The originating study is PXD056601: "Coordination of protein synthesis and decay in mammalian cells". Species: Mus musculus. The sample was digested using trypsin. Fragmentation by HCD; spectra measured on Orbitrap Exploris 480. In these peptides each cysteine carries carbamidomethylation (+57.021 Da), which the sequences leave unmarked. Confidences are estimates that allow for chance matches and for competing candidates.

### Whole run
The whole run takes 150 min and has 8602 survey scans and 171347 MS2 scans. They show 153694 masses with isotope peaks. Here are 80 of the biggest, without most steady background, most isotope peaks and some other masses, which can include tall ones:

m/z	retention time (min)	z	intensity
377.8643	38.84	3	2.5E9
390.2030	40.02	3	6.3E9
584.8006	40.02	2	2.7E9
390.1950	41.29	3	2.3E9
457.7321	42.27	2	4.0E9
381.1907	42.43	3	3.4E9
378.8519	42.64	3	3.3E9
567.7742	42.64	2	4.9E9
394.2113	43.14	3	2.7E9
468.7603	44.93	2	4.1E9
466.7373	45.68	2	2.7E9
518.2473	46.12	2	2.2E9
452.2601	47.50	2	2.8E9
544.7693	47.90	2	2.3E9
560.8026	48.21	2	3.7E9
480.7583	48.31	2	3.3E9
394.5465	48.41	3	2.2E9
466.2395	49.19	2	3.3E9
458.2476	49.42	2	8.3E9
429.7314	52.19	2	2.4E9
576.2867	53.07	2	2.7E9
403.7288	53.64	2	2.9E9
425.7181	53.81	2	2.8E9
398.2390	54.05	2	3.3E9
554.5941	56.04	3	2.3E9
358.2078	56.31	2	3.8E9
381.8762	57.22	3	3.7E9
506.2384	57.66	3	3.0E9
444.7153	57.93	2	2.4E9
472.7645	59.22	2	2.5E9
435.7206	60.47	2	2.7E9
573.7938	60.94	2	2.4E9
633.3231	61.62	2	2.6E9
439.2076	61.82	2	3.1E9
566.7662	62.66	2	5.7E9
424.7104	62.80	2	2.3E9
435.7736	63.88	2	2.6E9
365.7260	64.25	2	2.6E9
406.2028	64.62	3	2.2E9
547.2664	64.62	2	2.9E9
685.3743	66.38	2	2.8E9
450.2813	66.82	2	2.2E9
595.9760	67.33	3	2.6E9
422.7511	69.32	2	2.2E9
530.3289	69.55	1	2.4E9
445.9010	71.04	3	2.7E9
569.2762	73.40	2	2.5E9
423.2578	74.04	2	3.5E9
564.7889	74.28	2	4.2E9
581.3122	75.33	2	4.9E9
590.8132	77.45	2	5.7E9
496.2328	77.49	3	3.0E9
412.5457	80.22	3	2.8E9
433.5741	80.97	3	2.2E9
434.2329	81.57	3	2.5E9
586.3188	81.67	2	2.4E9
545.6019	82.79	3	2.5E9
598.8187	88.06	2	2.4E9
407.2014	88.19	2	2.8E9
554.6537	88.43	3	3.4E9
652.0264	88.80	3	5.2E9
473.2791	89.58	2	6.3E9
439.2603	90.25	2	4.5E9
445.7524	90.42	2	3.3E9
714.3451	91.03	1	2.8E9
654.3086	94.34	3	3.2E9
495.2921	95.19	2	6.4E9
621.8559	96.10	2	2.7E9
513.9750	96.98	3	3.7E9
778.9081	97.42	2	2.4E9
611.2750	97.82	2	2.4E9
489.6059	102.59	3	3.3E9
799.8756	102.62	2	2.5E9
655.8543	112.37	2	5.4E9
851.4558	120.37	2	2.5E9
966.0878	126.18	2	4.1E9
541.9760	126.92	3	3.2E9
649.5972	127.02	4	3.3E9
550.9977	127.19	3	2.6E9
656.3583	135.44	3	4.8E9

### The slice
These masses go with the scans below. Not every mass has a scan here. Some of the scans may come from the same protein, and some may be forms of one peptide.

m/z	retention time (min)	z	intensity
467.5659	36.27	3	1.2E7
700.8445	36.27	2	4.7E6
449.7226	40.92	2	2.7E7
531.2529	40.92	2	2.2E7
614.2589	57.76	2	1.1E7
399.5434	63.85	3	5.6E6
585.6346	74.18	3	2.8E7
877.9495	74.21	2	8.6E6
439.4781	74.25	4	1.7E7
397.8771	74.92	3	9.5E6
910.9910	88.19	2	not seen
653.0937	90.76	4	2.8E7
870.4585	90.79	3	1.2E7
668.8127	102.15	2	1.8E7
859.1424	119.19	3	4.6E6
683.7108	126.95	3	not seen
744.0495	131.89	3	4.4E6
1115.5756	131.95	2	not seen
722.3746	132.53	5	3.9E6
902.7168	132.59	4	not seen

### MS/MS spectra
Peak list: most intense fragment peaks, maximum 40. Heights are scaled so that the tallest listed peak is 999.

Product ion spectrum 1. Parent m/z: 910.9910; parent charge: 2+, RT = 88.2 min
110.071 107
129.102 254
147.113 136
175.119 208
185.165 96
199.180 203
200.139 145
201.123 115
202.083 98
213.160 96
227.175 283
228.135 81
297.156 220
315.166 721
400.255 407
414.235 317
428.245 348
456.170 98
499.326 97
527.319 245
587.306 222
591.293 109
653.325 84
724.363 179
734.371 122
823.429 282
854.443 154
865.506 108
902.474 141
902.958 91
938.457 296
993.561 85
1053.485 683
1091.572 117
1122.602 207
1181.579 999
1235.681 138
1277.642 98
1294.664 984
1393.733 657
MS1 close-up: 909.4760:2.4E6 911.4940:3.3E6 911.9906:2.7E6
Peptide candidates:
1. ISNIVIKDDVASEVYR, probability 0.99
Ion assignments:
| m/z | ion |
|---|---|
| 175.119 | y1 |
| 185.165 | int(IV-CO) |
| 200.139 | int(NI-CO) |
| 201.123 | b2 |
| 202.083 | int(SN) |
| 213.160 | int(IV) |
| 228.135 | int(NI) |
| 297.156 | b3-H2O |
| 315.166 | b3 |
| 414.235 | int(SNIV) |
| 499.326 | a5 |
| 527.319 | b5 |
| 591.293 | y10^2 |
| 653.325 | y5 |
| 724.363 | y6 |
| 823.429 | y7 |
| 854.443 | y15^2 |
| 865.506 | b8-H2O |
| 902.474 | precursor-NH3^2 |
| 938.457 | y8 |
| 1053.485 | y9 |
| 1181.579 | y10 |
| 1277.642 | y11-NH3 |
| 1294.664 | y11 |
| 1393.733 | y12 |

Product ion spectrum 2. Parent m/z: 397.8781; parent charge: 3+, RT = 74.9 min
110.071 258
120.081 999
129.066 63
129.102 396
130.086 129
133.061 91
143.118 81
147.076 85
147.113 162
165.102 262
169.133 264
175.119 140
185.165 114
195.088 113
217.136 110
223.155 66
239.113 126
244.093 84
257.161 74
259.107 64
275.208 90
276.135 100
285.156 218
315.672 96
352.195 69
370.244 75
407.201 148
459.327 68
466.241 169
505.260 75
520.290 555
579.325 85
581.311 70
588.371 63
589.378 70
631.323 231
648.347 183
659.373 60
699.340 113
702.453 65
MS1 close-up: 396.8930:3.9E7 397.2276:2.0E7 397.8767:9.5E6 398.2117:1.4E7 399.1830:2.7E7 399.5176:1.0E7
Peptide candidates:
1. SSSVLHGMVFK, probability 0.60
2. something else, probability 0.40
Ion assignments:
| m/z | ion |
|---|---|
| 110.071 | immonium H |
| 120.081 | immonium F |
| 129.102 | y1-H2O |
| 130.086 | y1-NH3 |
| 147.076 | a2 |
| 147.113 | y1 |
| 244.093 | b3-H2O |
| 581.311 | y5 |

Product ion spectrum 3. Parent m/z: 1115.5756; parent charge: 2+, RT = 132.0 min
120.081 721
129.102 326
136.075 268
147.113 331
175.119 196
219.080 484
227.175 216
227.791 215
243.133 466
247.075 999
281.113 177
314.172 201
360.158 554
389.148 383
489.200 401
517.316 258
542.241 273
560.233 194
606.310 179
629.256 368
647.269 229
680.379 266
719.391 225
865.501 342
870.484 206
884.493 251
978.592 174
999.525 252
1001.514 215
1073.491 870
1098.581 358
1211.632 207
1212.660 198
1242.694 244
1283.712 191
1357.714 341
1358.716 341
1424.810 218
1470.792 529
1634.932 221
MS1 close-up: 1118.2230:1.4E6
Peptide candidates:
1. DMLEASILDTYLGKYWAIK, probability 0.99
Ion assignments:
| m/z | ion |
|---|---|
| 129.102 | y1-H2O |
| 136.075 | immonium Y |
| 147.113 | y1 |
| 219.080 | a2 |
| 227.175 | int(IL) |
| 243.133 | int(LE) |
| 247.075 | b2 |
| 314.172 | int(LEA) |
| 360.158 | b3 |
| 489.200 | b4 |
| 517.316 | y4 |
| 560.233 | b5 |
| 629.256 | b6-H2O |
| 647.269 | b6 |
| 680.379 | y5 |
| 865.501 | y7 |
| 978.592 | y8 |
| 1242.694 | y10 |
| 1357.714 | y11 |
| 1358.716 | y11+i |
| 1470.792 | y12 |

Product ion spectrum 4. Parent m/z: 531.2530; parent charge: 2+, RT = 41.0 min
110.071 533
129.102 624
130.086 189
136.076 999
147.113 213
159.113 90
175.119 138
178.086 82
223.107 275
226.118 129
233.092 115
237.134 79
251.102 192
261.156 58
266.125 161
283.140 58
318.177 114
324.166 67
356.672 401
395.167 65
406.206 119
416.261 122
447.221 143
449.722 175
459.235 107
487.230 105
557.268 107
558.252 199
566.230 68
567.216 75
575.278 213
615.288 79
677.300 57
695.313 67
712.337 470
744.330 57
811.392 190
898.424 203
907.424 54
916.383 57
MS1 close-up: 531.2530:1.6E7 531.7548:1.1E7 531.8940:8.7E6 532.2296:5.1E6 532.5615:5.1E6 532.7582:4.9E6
Peptide candidates:
1. YSVHQEGNK, probability 0.99
Ion assignments:
| m/z | ion |
|---|---|
| 110.071 | immonium H |
| 129.102 | y1-H2O |
| 130.086 | y1-NH3 |
| 136.076 | immonium Y |
| 147.113 | y1 |
| 223.107 | a2 |
| 233.092 | b2-H2O |
| 237.134 | int(VH) |
| 251.102 | b2 |
| 261.156 | y2 |
| 266.125 | int(HQ) |
| 318.177 | y3 |
| 324.166 | int(SVH) |
| 356.672 | y6^2 |
| 395.167 | int(HQE) |
| 406.206 | y7^2 |
| 447.221 | y4 |
| 449.722 | y8^2 |
| 459.235 | a4 |
| 487.230 | b4 |
| 557.268 | y5-H2O |
| 558.252 | y5-NH3 |
| 575.278 | y5 |
| 615.288 | b5 |
| 695.313 | y6-NH3 |
| 712.337 | y6 |
| 744.330 | b6 |

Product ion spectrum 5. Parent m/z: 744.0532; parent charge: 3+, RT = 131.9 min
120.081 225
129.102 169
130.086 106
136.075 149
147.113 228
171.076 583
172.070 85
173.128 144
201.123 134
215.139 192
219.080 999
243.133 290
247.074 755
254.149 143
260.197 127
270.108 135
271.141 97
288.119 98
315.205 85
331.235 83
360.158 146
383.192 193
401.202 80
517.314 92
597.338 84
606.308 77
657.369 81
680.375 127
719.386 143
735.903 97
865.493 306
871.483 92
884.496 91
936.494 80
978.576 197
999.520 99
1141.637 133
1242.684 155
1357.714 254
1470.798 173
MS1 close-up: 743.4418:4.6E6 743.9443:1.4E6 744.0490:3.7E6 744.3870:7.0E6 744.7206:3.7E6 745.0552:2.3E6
Same neutral mass as scan 3, at another charge and at about the same time. Shared peaks include that scan's y1, y4, y5, y7, y8, y10, y11 and y12.
Peptide candidates:
1. DMLEASILDTYLGKYWAIK, probability 0.99
Ion assignments:
| m/z | ion |
|---|---|
| 129.102 | y1-H2O |
| 130.086 | y1-NH3 |
| 136.075 | immonium Y |
| 147.113 | y1 |
| 173.128 | int(SI-CO) |
| 201.123 | int(SI) |
| 215.139 | int(LE-CO) |
| 219.080 | a2 |
| 243.133 | int(LE) |
| 247.074 | b2 |
| 260.197 | y2 |
| 270.108 | int(EAS-H2O) |
| 288.119 | int(EAS) |
| 331.235 | y3 |
| 360.158 | b3 |
| 401.202 | int(LEAS) |
| 517.314 | y4 |
| 680.375 | y5 |
| 735.903 | y12^2 |
| 865.493 | y7 |
| 871.483 | y15^2 |
| 978.576 | y8 |
| 1141.637 | y9 |
| 1242.684 | y10 |
| 1357.714 | y11 |
| 1470.798 | y12 |

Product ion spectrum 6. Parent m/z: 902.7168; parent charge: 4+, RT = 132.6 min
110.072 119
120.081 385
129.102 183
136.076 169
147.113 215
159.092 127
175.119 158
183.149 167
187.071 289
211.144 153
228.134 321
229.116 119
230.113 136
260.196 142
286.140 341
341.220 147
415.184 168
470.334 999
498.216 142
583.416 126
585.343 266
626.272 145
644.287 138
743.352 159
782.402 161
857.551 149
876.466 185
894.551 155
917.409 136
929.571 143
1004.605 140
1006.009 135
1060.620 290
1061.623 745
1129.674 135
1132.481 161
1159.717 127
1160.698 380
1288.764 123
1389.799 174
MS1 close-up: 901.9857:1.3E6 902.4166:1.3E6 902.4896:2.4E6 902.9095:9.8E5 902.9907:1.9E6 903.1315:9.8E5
Peptide candidates:
1. IVQVAQAMSLTEDVLAAALADHLPEDKWSSDKR, probability 0.60
2. something else, probability 0.40
Ion assignments:
| m/z | ion |
|---|---|
| 110.072 | immonium H |
| 159.092 | immonium W |
| 175.119 | y1 |
| 341.220 | b3 |
Another precursor seems to contribute: DAVETQVGFSWLPLLK/2 at m/z 901.99, with y1 147.113, b2 187.071, y2 260.196, b3 286.140, b4 415.184, y4 470.334, y5 583.416, b6 644.287, b7 743.352, y9 1060.620

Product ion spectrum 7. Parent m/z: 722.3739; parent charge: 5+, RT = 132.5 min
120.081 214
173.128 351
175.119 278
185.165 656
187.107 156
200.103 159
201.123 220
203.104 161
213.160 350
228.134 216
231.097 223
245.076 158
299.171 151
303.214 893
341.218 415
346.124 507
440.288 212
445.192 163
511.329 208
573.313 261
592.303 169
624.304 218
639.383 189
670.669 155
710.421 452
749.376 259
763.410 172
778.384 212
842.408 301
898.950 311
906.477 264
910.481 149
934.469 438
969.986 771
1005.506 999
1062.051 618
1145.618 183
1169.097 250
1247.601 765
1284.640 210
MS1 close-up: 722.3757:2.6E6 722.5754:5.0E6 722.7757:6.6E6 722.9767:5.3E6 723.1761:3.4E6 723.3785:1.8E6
Peptide candidates:
1. IVQVAQAMSLTEDVLAAALADHLPEDKWSSDKR, probability 0.99
Ion assignments:
| m/z | ion |
|---|---|
| 173.128 | int(SL-CO) |
| 175.119 | y1 |
| 185.165 | a2 |
| 200.103 | int(AQ) |
| 201.123 | int(SL) |
| 203.104 | int(TE-CO) |
| 213.160 | b2 |
| 228.134 | int(VQ) |
| 231.097 | int(TE) |
| 245.076 | int(ED) |
| 299.171 | int(QVA) |
| 303.214 | y2 |
| 341.218 | b3 |
| 346.124 | int(TED) |
| 440.288 | b4 |
| 445.192 | int(TEDV) |
| 511.329 | b5 |
| 592.303 | y5 |
| 624.304 | y10^2 |
| 639.383 | b6 |
| 670.669 | y18^3 |
| 710.421 | b7 |
| 749.376 | y12^2 |
| 778.384 | y6 |
| 842.408 | y14^2 |
| 898.950 | y15^2 |
| 906.477 | y7 |
| 910.481 | b9-H2O |
| 934.469 | y16^2 |
| 969.986 | y17^2 |
| 1005.506 | y18^2 |
| 1062.051 | y19^2 |
| 1169.097 | y21^2 |
| 1247.601 | y10 |

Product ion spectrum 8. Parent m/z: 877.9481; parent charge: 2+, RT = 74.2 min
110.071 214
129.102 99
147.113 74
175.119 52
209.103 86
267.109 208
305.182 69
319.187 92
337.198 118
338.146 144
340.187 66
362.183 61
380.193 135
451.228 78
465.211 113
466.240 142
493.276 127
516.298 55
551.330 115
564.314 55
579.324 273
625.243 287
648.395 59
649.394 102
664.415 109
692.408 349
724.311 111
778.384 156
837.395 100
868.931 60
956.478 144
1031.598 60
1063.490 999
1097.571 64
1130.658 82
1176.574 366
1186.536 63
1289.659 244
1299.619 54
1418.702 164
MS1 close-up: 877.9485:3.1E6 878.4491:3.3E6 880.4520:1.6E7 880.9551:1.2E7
Peptide candidates:
1. KAHEILPELVCCSAK, probability 0.99
Ion assignments:
| m/z | ion |
|---|---|
| 110.071 | immonium H |
| 129.102 | y1-H2O |
| 147.113 | y1 |
| 209.103 | int(AH) |
| 267.109 | int(HE) |
| 305.182 | y3 |
| 319.187 | b3-H2O |
| 337.198 | b3 |
| 338.146 | int(AHE) |
| 340.187 | int(LPE) |
| 362.183 | int(HEI-H2O) |
| 380.193 | int(HEI) |
| 451.228 | int(AHEI) |
| 465.211 | y4 |
| 466.240 | b4 |
| 493.276 | int(HEIL) |
| 516.298 | b9^2 |
| 551.330 | a5 |
| 579.324 | b5 |
| 625.243 | y5 |
| 664.415 | a6 |
| 692.408 | b6 |
| 724.311 | y6 |
| 778.384 | y13^2 |
| 837.395 | y7 |
| 1063.490 | y9 |
| 1130.658 | b10 |
| 1176.574 | y10 |
| 1289.659 | y11 |
| 1418.702 | y12 |

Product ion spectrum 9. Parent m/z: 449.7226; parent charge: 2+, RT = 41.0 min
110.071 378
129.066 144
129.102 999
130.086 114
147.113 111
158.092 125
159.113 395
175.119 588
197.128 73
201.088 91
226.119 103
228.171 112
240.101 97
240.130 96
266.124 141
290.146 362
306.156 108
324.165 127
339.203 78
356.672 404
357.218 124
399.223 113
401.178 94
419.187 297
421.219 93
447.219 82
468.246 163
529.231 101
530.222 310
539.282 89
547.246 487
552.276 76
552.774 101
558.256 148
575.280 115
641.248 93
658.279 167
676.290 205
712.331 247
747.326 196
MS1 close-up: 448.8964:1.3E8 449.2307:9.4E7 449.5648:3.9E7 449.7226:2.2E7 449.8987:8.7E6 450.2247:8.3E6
Relative to scan 4, the neutral mass is about 163.06 Da lighter. The two peak together, so the shorter may have broken off the longer in the ion source. Recurring here: scan 4's y1, y4, y5, y6 and y6^2. Shifted by that mass: that scan's b4 to 324.165 (b3 here).
Peptide candidates:
1. SVHQEGNK, probability 0.98
Ion assignments:
| m/z | ion |
|---|---|
| 110.071 | immonium H |
| 129.102 | y1-H2O |
| 130.086 | y1-NH3 |
| 147.113 | y1 |
| 159.113 | a2 |
| 306.156 | b3-H2O |
| 324.165 | b3 |
| 356.672 | y6^2 |
| 447.219 | y4 |
| 558.256 | y5-NH3 |
| 575.280 | y5 |
| 712.331 | y6 |

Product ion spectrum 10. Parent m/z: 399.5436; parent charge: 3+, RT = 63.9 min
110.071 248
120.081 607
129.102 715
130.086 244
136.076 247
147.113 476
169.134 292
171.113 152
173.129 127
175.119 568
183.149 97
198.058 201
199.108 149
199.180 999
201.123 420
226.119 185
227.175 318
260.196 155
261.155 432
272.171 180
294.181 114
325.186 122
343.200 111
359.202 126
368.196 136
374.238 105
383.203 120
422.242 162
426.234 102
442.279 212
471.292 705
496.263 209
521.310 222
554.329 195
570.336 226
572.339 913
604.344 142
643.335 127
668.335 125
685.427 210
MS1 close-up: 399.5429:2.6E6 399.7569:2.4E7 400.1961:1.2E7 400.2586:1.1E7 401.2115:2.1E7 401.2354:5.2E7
Peptide candidates:
1. PVATNAFHSPR, probability 0.75
2. something else, probability 0.25
Ion assignments:
| m/z | ion |
|---|---|
| 110.071 | immonium H |
| 120.081 | immonium F |
| 169.134 | a2 |
| 175.119 | y1 |
| 272.171 | y2 |
| 359.202 | y3 |
| 496.263 | y4 |
| 643.335 | y5 |

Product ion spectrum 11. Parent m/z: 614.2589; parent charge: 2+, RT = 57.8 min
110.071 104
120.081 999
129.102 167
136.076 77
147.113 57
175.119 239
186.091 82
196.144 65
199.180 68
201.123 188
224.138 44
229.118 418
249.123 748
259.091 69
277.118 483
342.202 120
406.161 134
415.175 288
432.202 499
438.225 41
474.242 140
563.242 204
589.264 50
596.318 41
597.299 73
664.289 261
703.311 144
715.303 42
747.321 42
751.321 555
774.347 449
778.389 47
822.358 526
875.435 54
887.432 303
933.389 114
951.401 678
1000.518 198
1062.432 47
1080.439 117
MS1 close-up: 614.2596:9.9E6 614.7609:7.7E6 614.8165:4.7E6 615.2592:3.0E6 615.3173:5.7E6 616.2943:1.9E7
Peptide candidates:
1. FEEASTMPCR, probability 0.99
Ion assignments:
| m/z | ion |
|---|---|
| 120.081 | immonium F |
| 175.119 | y1 |
| 249.123 | a2 |
| 259.091 | int(EE) |
| 277.118 | b2 |
| 406.161 | b3 |
| 415.175 | y3-NH3 |
| 432.202 | y3 |
| 563.242 | y4 |
| 664.289 | y5 |
| 751.321 | y6 |
| 822.358 | y7 |
| 933.389 | y8-H2O |
| 951.401 | y8 |
| 1062.432 | y9-H2O |
| 1080.439 | y9 |
Another precursor seems to contribute: VEIIANDQGNR/2 at m/z 614.82, with b2 229.118, b3 342.202, y4 474.242, y5 589.264, y6 703.311, y7 774.347, y8 887.432, y9 1000.518

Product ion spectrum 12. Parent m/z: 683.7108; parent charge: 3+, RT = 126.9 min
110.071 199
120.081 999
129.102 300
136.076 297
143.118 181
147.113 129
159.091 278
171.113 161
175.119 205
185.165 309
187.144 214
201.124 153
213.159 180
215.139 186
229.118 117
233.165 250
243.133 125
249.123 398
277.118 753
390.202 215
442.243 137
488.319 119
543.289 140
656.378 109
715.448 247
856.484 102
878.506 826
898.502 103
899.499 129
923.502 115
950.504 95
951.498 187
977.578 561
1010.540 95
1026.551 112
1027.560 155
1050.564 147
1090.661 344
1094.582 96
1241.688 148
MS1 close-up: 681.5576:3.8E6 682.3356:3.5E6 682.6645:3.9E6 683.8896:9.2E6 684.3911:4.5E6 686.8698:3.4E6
Peptide candidates:
1. LNIQADQAPVIAVLGSGGGLR, probability 0.55
2. something else, probability 0.45
Ion assignments:
| m/z | ion |
|---|---|
| 175.119 | y1 |
| 442.243 | y5-NH3 |
| 951.498 | b9 |
| 1050.564 | b10 |
Another precursor seems to contribute: FEIVYNLLSLR/2 at m/z 683.89, with b2 277.118, b3 390.202, y4 488.319, y6 715.448, y7 878.506, y8 977.578, y9 1090.661

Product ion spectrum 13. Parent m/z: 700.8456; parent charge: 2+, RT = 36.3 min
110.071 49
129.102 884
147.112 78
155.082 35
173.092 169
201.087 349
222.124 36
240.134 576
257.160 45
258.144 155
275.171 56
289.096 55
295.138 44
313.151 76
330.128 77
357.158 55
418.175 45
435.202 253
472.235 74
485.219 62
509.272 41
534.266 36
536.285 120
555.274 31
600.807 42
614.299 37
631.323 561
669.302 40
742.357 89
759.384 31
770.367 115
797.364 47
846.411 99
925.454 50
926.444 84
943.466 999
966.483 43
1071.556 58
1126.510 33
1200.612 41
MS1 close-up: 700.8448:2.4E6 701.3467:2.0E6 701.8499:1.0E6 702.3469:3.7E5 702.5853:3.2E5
Peptide candidates:
1. AEEKPSQPVCQK, probability 0.99
Ion assignments:
| m/z | ion |
|---|---|
| 129.102 | y1-H2O |
| 147.112 | y1 |
| 173.092 | a2 |
| 201.087 | b2 |
| 257.160 | y2-H2O |
| 258.144 | y2-NH3 |
| 275.171 | y2 |
| 289.096 | int(CQ) |
| 295.138 | int(PSQ-H2O) |
| 313.151 | int(PSQ) |
| 330.128 | b3 |
| 357.158 | int(PVC) |
| 418.175 | y3-NH3 |
| 435.202 | y3 |
| 472.235 | y8^2 |
| 485.219 | int(QPVC) |
| 509.272 | int(PSQPV) |
| 534.266 | y4 |
| 536.285 | y9^2 |
| 555.274 | b5 |
| 600.807 | y10^2 |
| 614.299 | y5-NH3 |
| 631.323 | y5 |
| 669.302 | int(PSQPVC) |
| 742.357 | y6-NH3 |
| 759.384 | y6 |
| 770.367 | b7 |
| 846.411 | y7 |
| 925.454 | y8-H2O |
| 926.444 | y8-NH3 |
| 943.466 | y8 |
| 966.483 | b9 |
| 1071.556 | y9 |
| 1126.510 | b10 |
| 1200.612 | y10 |

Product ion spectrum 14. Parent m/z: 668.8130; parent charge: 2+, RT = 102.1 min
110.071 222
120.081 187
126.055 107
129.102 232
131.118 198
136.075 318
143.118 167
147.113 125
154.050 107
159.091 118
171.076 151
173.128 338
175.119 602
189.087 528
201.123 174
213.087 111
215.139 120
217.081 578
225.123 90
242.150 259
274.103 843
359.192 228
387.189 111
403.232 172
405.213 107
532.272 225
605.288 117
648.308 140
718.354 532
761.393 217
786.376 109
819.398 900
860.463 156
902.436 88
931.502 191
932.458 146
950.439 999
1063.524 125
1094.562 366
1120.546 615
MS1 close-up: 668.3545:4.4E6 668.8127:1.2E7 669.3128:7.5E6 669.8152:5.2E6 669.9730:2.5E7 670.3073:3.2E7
Peptide candidates:
1. SEGLMTWELDR, probability 0.99
Ion assignments:
| m/z | ion |
|---|---|
| 159.091 | immonium W |
| 175.119 | y1 |
| 189.087 | a2 |
| 217.081 | b2 |
| 274.103 | b3 |
| 359.192 | a4 |
| 387.189 | b4 |
| 403.232 | y3 |
| 532.272 | y4 |
| 718.354 | y5 |
| 819.398 | y6 |
| 950.439 | y7 |
| 1063.524 | y8 |
| 1120.546 | y9 |
Another precursor seems to contribute: LQYAVISEAWR/2 at m/z 668.35, with b2 242.150, b3 405.213, y5 648.308, y6 761.393, y7 860.463, y8 931.502, y9 1094.562

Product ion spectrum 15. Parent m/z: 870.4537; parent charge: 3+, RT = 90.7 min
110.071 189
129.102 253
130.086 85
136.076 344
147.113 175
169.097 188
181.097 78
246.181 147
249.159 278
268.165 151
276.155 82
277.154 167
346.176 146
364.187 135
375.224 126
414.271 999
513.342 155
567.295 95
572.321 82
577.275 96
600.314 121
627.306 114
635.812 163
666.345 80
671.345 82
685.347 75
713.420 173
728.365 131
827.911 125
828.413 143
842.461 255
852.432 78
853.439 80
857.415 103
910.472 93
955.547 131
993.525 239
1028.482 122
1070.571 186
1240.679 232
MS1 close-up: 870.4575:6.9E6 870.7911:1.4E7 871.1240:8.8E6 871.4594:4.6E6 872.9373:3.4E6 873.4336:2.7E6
Peptide candidates:
1. LYSVHQEGNKNVGLDIEAEVPAVK, probability 0.99
Ion assignments:
| m/z | ion |
|---|---|
| 110.071 | immonium H |
| 129.102 | y1-H2O |
| 130.086 | y1-NH3 |
| 136.076 | immonium Y |
| 147.113 | y1 |
| 169.097 | int(PA) |
| 246.181 | y2 |
| 249.159 | a2 |
| 268.165 | int(VPA) |
| 277.154 | b2 |
| 346.176 | b3-H2O |
| 364.187 | b3 |
| 414.271 | y4 |
| 513.342 | y5 |
| 572.321 | a5 |
| 600.314 | b5 |
| 635.812 | b11^2 |
| 685.347 | b12^2 |
| 713.420 | y7 |
| 827.911 | b15^2 |
| 828.413 | b15^2+i |
| 842.461 | y8 |
| 857.415 | b7 |
| 955.547 | y9 |
| 1028.482 | b9 |
| 1070.571 | y10 |
| 1240.679 | y12 |

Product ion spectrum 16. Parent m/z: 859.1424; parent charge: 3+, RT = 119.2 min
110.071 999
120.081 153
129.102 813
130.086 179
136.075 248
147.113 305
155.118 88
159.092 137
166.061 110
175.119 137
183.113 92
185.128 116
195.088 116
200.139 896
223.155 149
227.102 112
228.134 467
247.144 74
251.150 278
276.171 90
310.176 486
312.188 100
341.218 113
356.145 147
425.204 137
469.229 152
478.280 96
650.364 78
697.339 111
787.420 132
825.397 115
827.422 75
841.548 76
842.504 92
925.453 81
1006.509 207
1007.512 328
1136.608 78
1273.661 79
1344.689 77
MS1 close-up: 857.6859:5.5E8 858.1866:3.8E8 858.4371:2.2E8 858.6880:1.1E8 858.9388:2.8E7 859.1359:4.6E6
Peptide candidates:
1. LALSPDTHVLALATGTNIHLFNTR, probability 0.90
Ion assignments:
| m/z | ion |
|---|---|
| 110.071 | immonium H |
| 120.081 | immonium F |
| 175.119 | y1 |
| 185.128 | b2 |
| 276.171 | y2 |
| 478.280 | int(NIHL) |
| 650.364 | y5 |
| 787.420 | y6 |
| 1273.661 | y11 |
| 1344.689 | y12 |

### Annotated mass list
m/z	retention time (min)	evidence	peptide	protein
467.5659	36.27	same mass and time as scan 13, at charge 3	AEEKPSQPVCQK	Tbl2
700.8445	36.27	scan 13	AEEKPSQPVCQK	Tbl2
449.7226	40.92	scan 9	SVHQEGNK	Cct8
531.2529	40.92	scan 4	YSVHQEGNK	Cct8
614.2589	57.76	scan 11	FEEASTMPCR	Tbl2
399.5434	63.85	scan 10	PVATNAFHSPR (uncertain)	Pigs, if the peptide is right
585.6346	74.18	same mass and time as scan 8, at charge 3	KAHEILPELVCCSAK	Cct8
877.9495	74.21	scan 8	KAHEILPELVCCSAK	Cct8
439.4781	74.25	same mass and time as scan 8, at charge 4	KAHEILPELVCCSAK	Cct8
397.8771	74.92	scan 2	SSSVLHGMVFK (uncertain)	Cct8, if the peptide is right
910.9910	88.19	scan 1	ISNIVIKDDVASEVYR	Pigs
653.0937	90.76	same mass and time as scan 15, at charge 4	LYSVHQEGNKNVGLDIEAEVPAVK	Cct8
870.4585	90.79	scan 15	LYSVHQEGNKNVGLDIEAEVPAVK	Cct8
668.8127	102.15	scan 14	SEGLMTWELDR	Pigs
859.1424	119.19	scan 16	LALSPDTHVLALATGTNIHLFNTR	Tbl2
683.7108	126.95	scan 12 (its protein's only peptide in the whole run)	LNIQADQAPVIAVLGSGGGLR (uncertain)	Pla2g4c, if the peptide is right (rests on one peptide)
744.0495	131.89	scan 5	DMLEASILDTYLGKYWAIK	Cct8
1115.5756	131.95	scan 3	DMLEASILDTYLGKYWAIK	Cct8
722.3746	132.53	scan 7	IVQVAQAMSLTEDVLAAALADHLPEDKWSSDKR	Pigs
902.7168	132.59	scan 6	IVQVAQAMSLTEDVLAAALADHLPEDKWSSDKR (uncertain)	Pigs, if the peptide is right

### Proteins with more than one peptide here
- Scans 1, 7 and 14: 3 peptides of GPI-anchor transamidase component PIGS (Pigs, Q6PD26). These scans cover residues 186-218, 415-425 and 452-467 of its 555 residues. Scans 6 and 10 may belong here too.
- Scans 3, 4, 5, 8, 9 and 15: 5 peptides of T-complex protein 1 subunit theta (Cct8, P42932). These scans cover residues 138-152 and 467-509 of its 548 residues. Scan 2 may belong here too.
- Scans 11, 13 and 16: 3 peptides of Transducin beta-like protein 2 (Tbl2, Q9R099). These scans cover residues 34-45 and 322-355 of its 442 residues.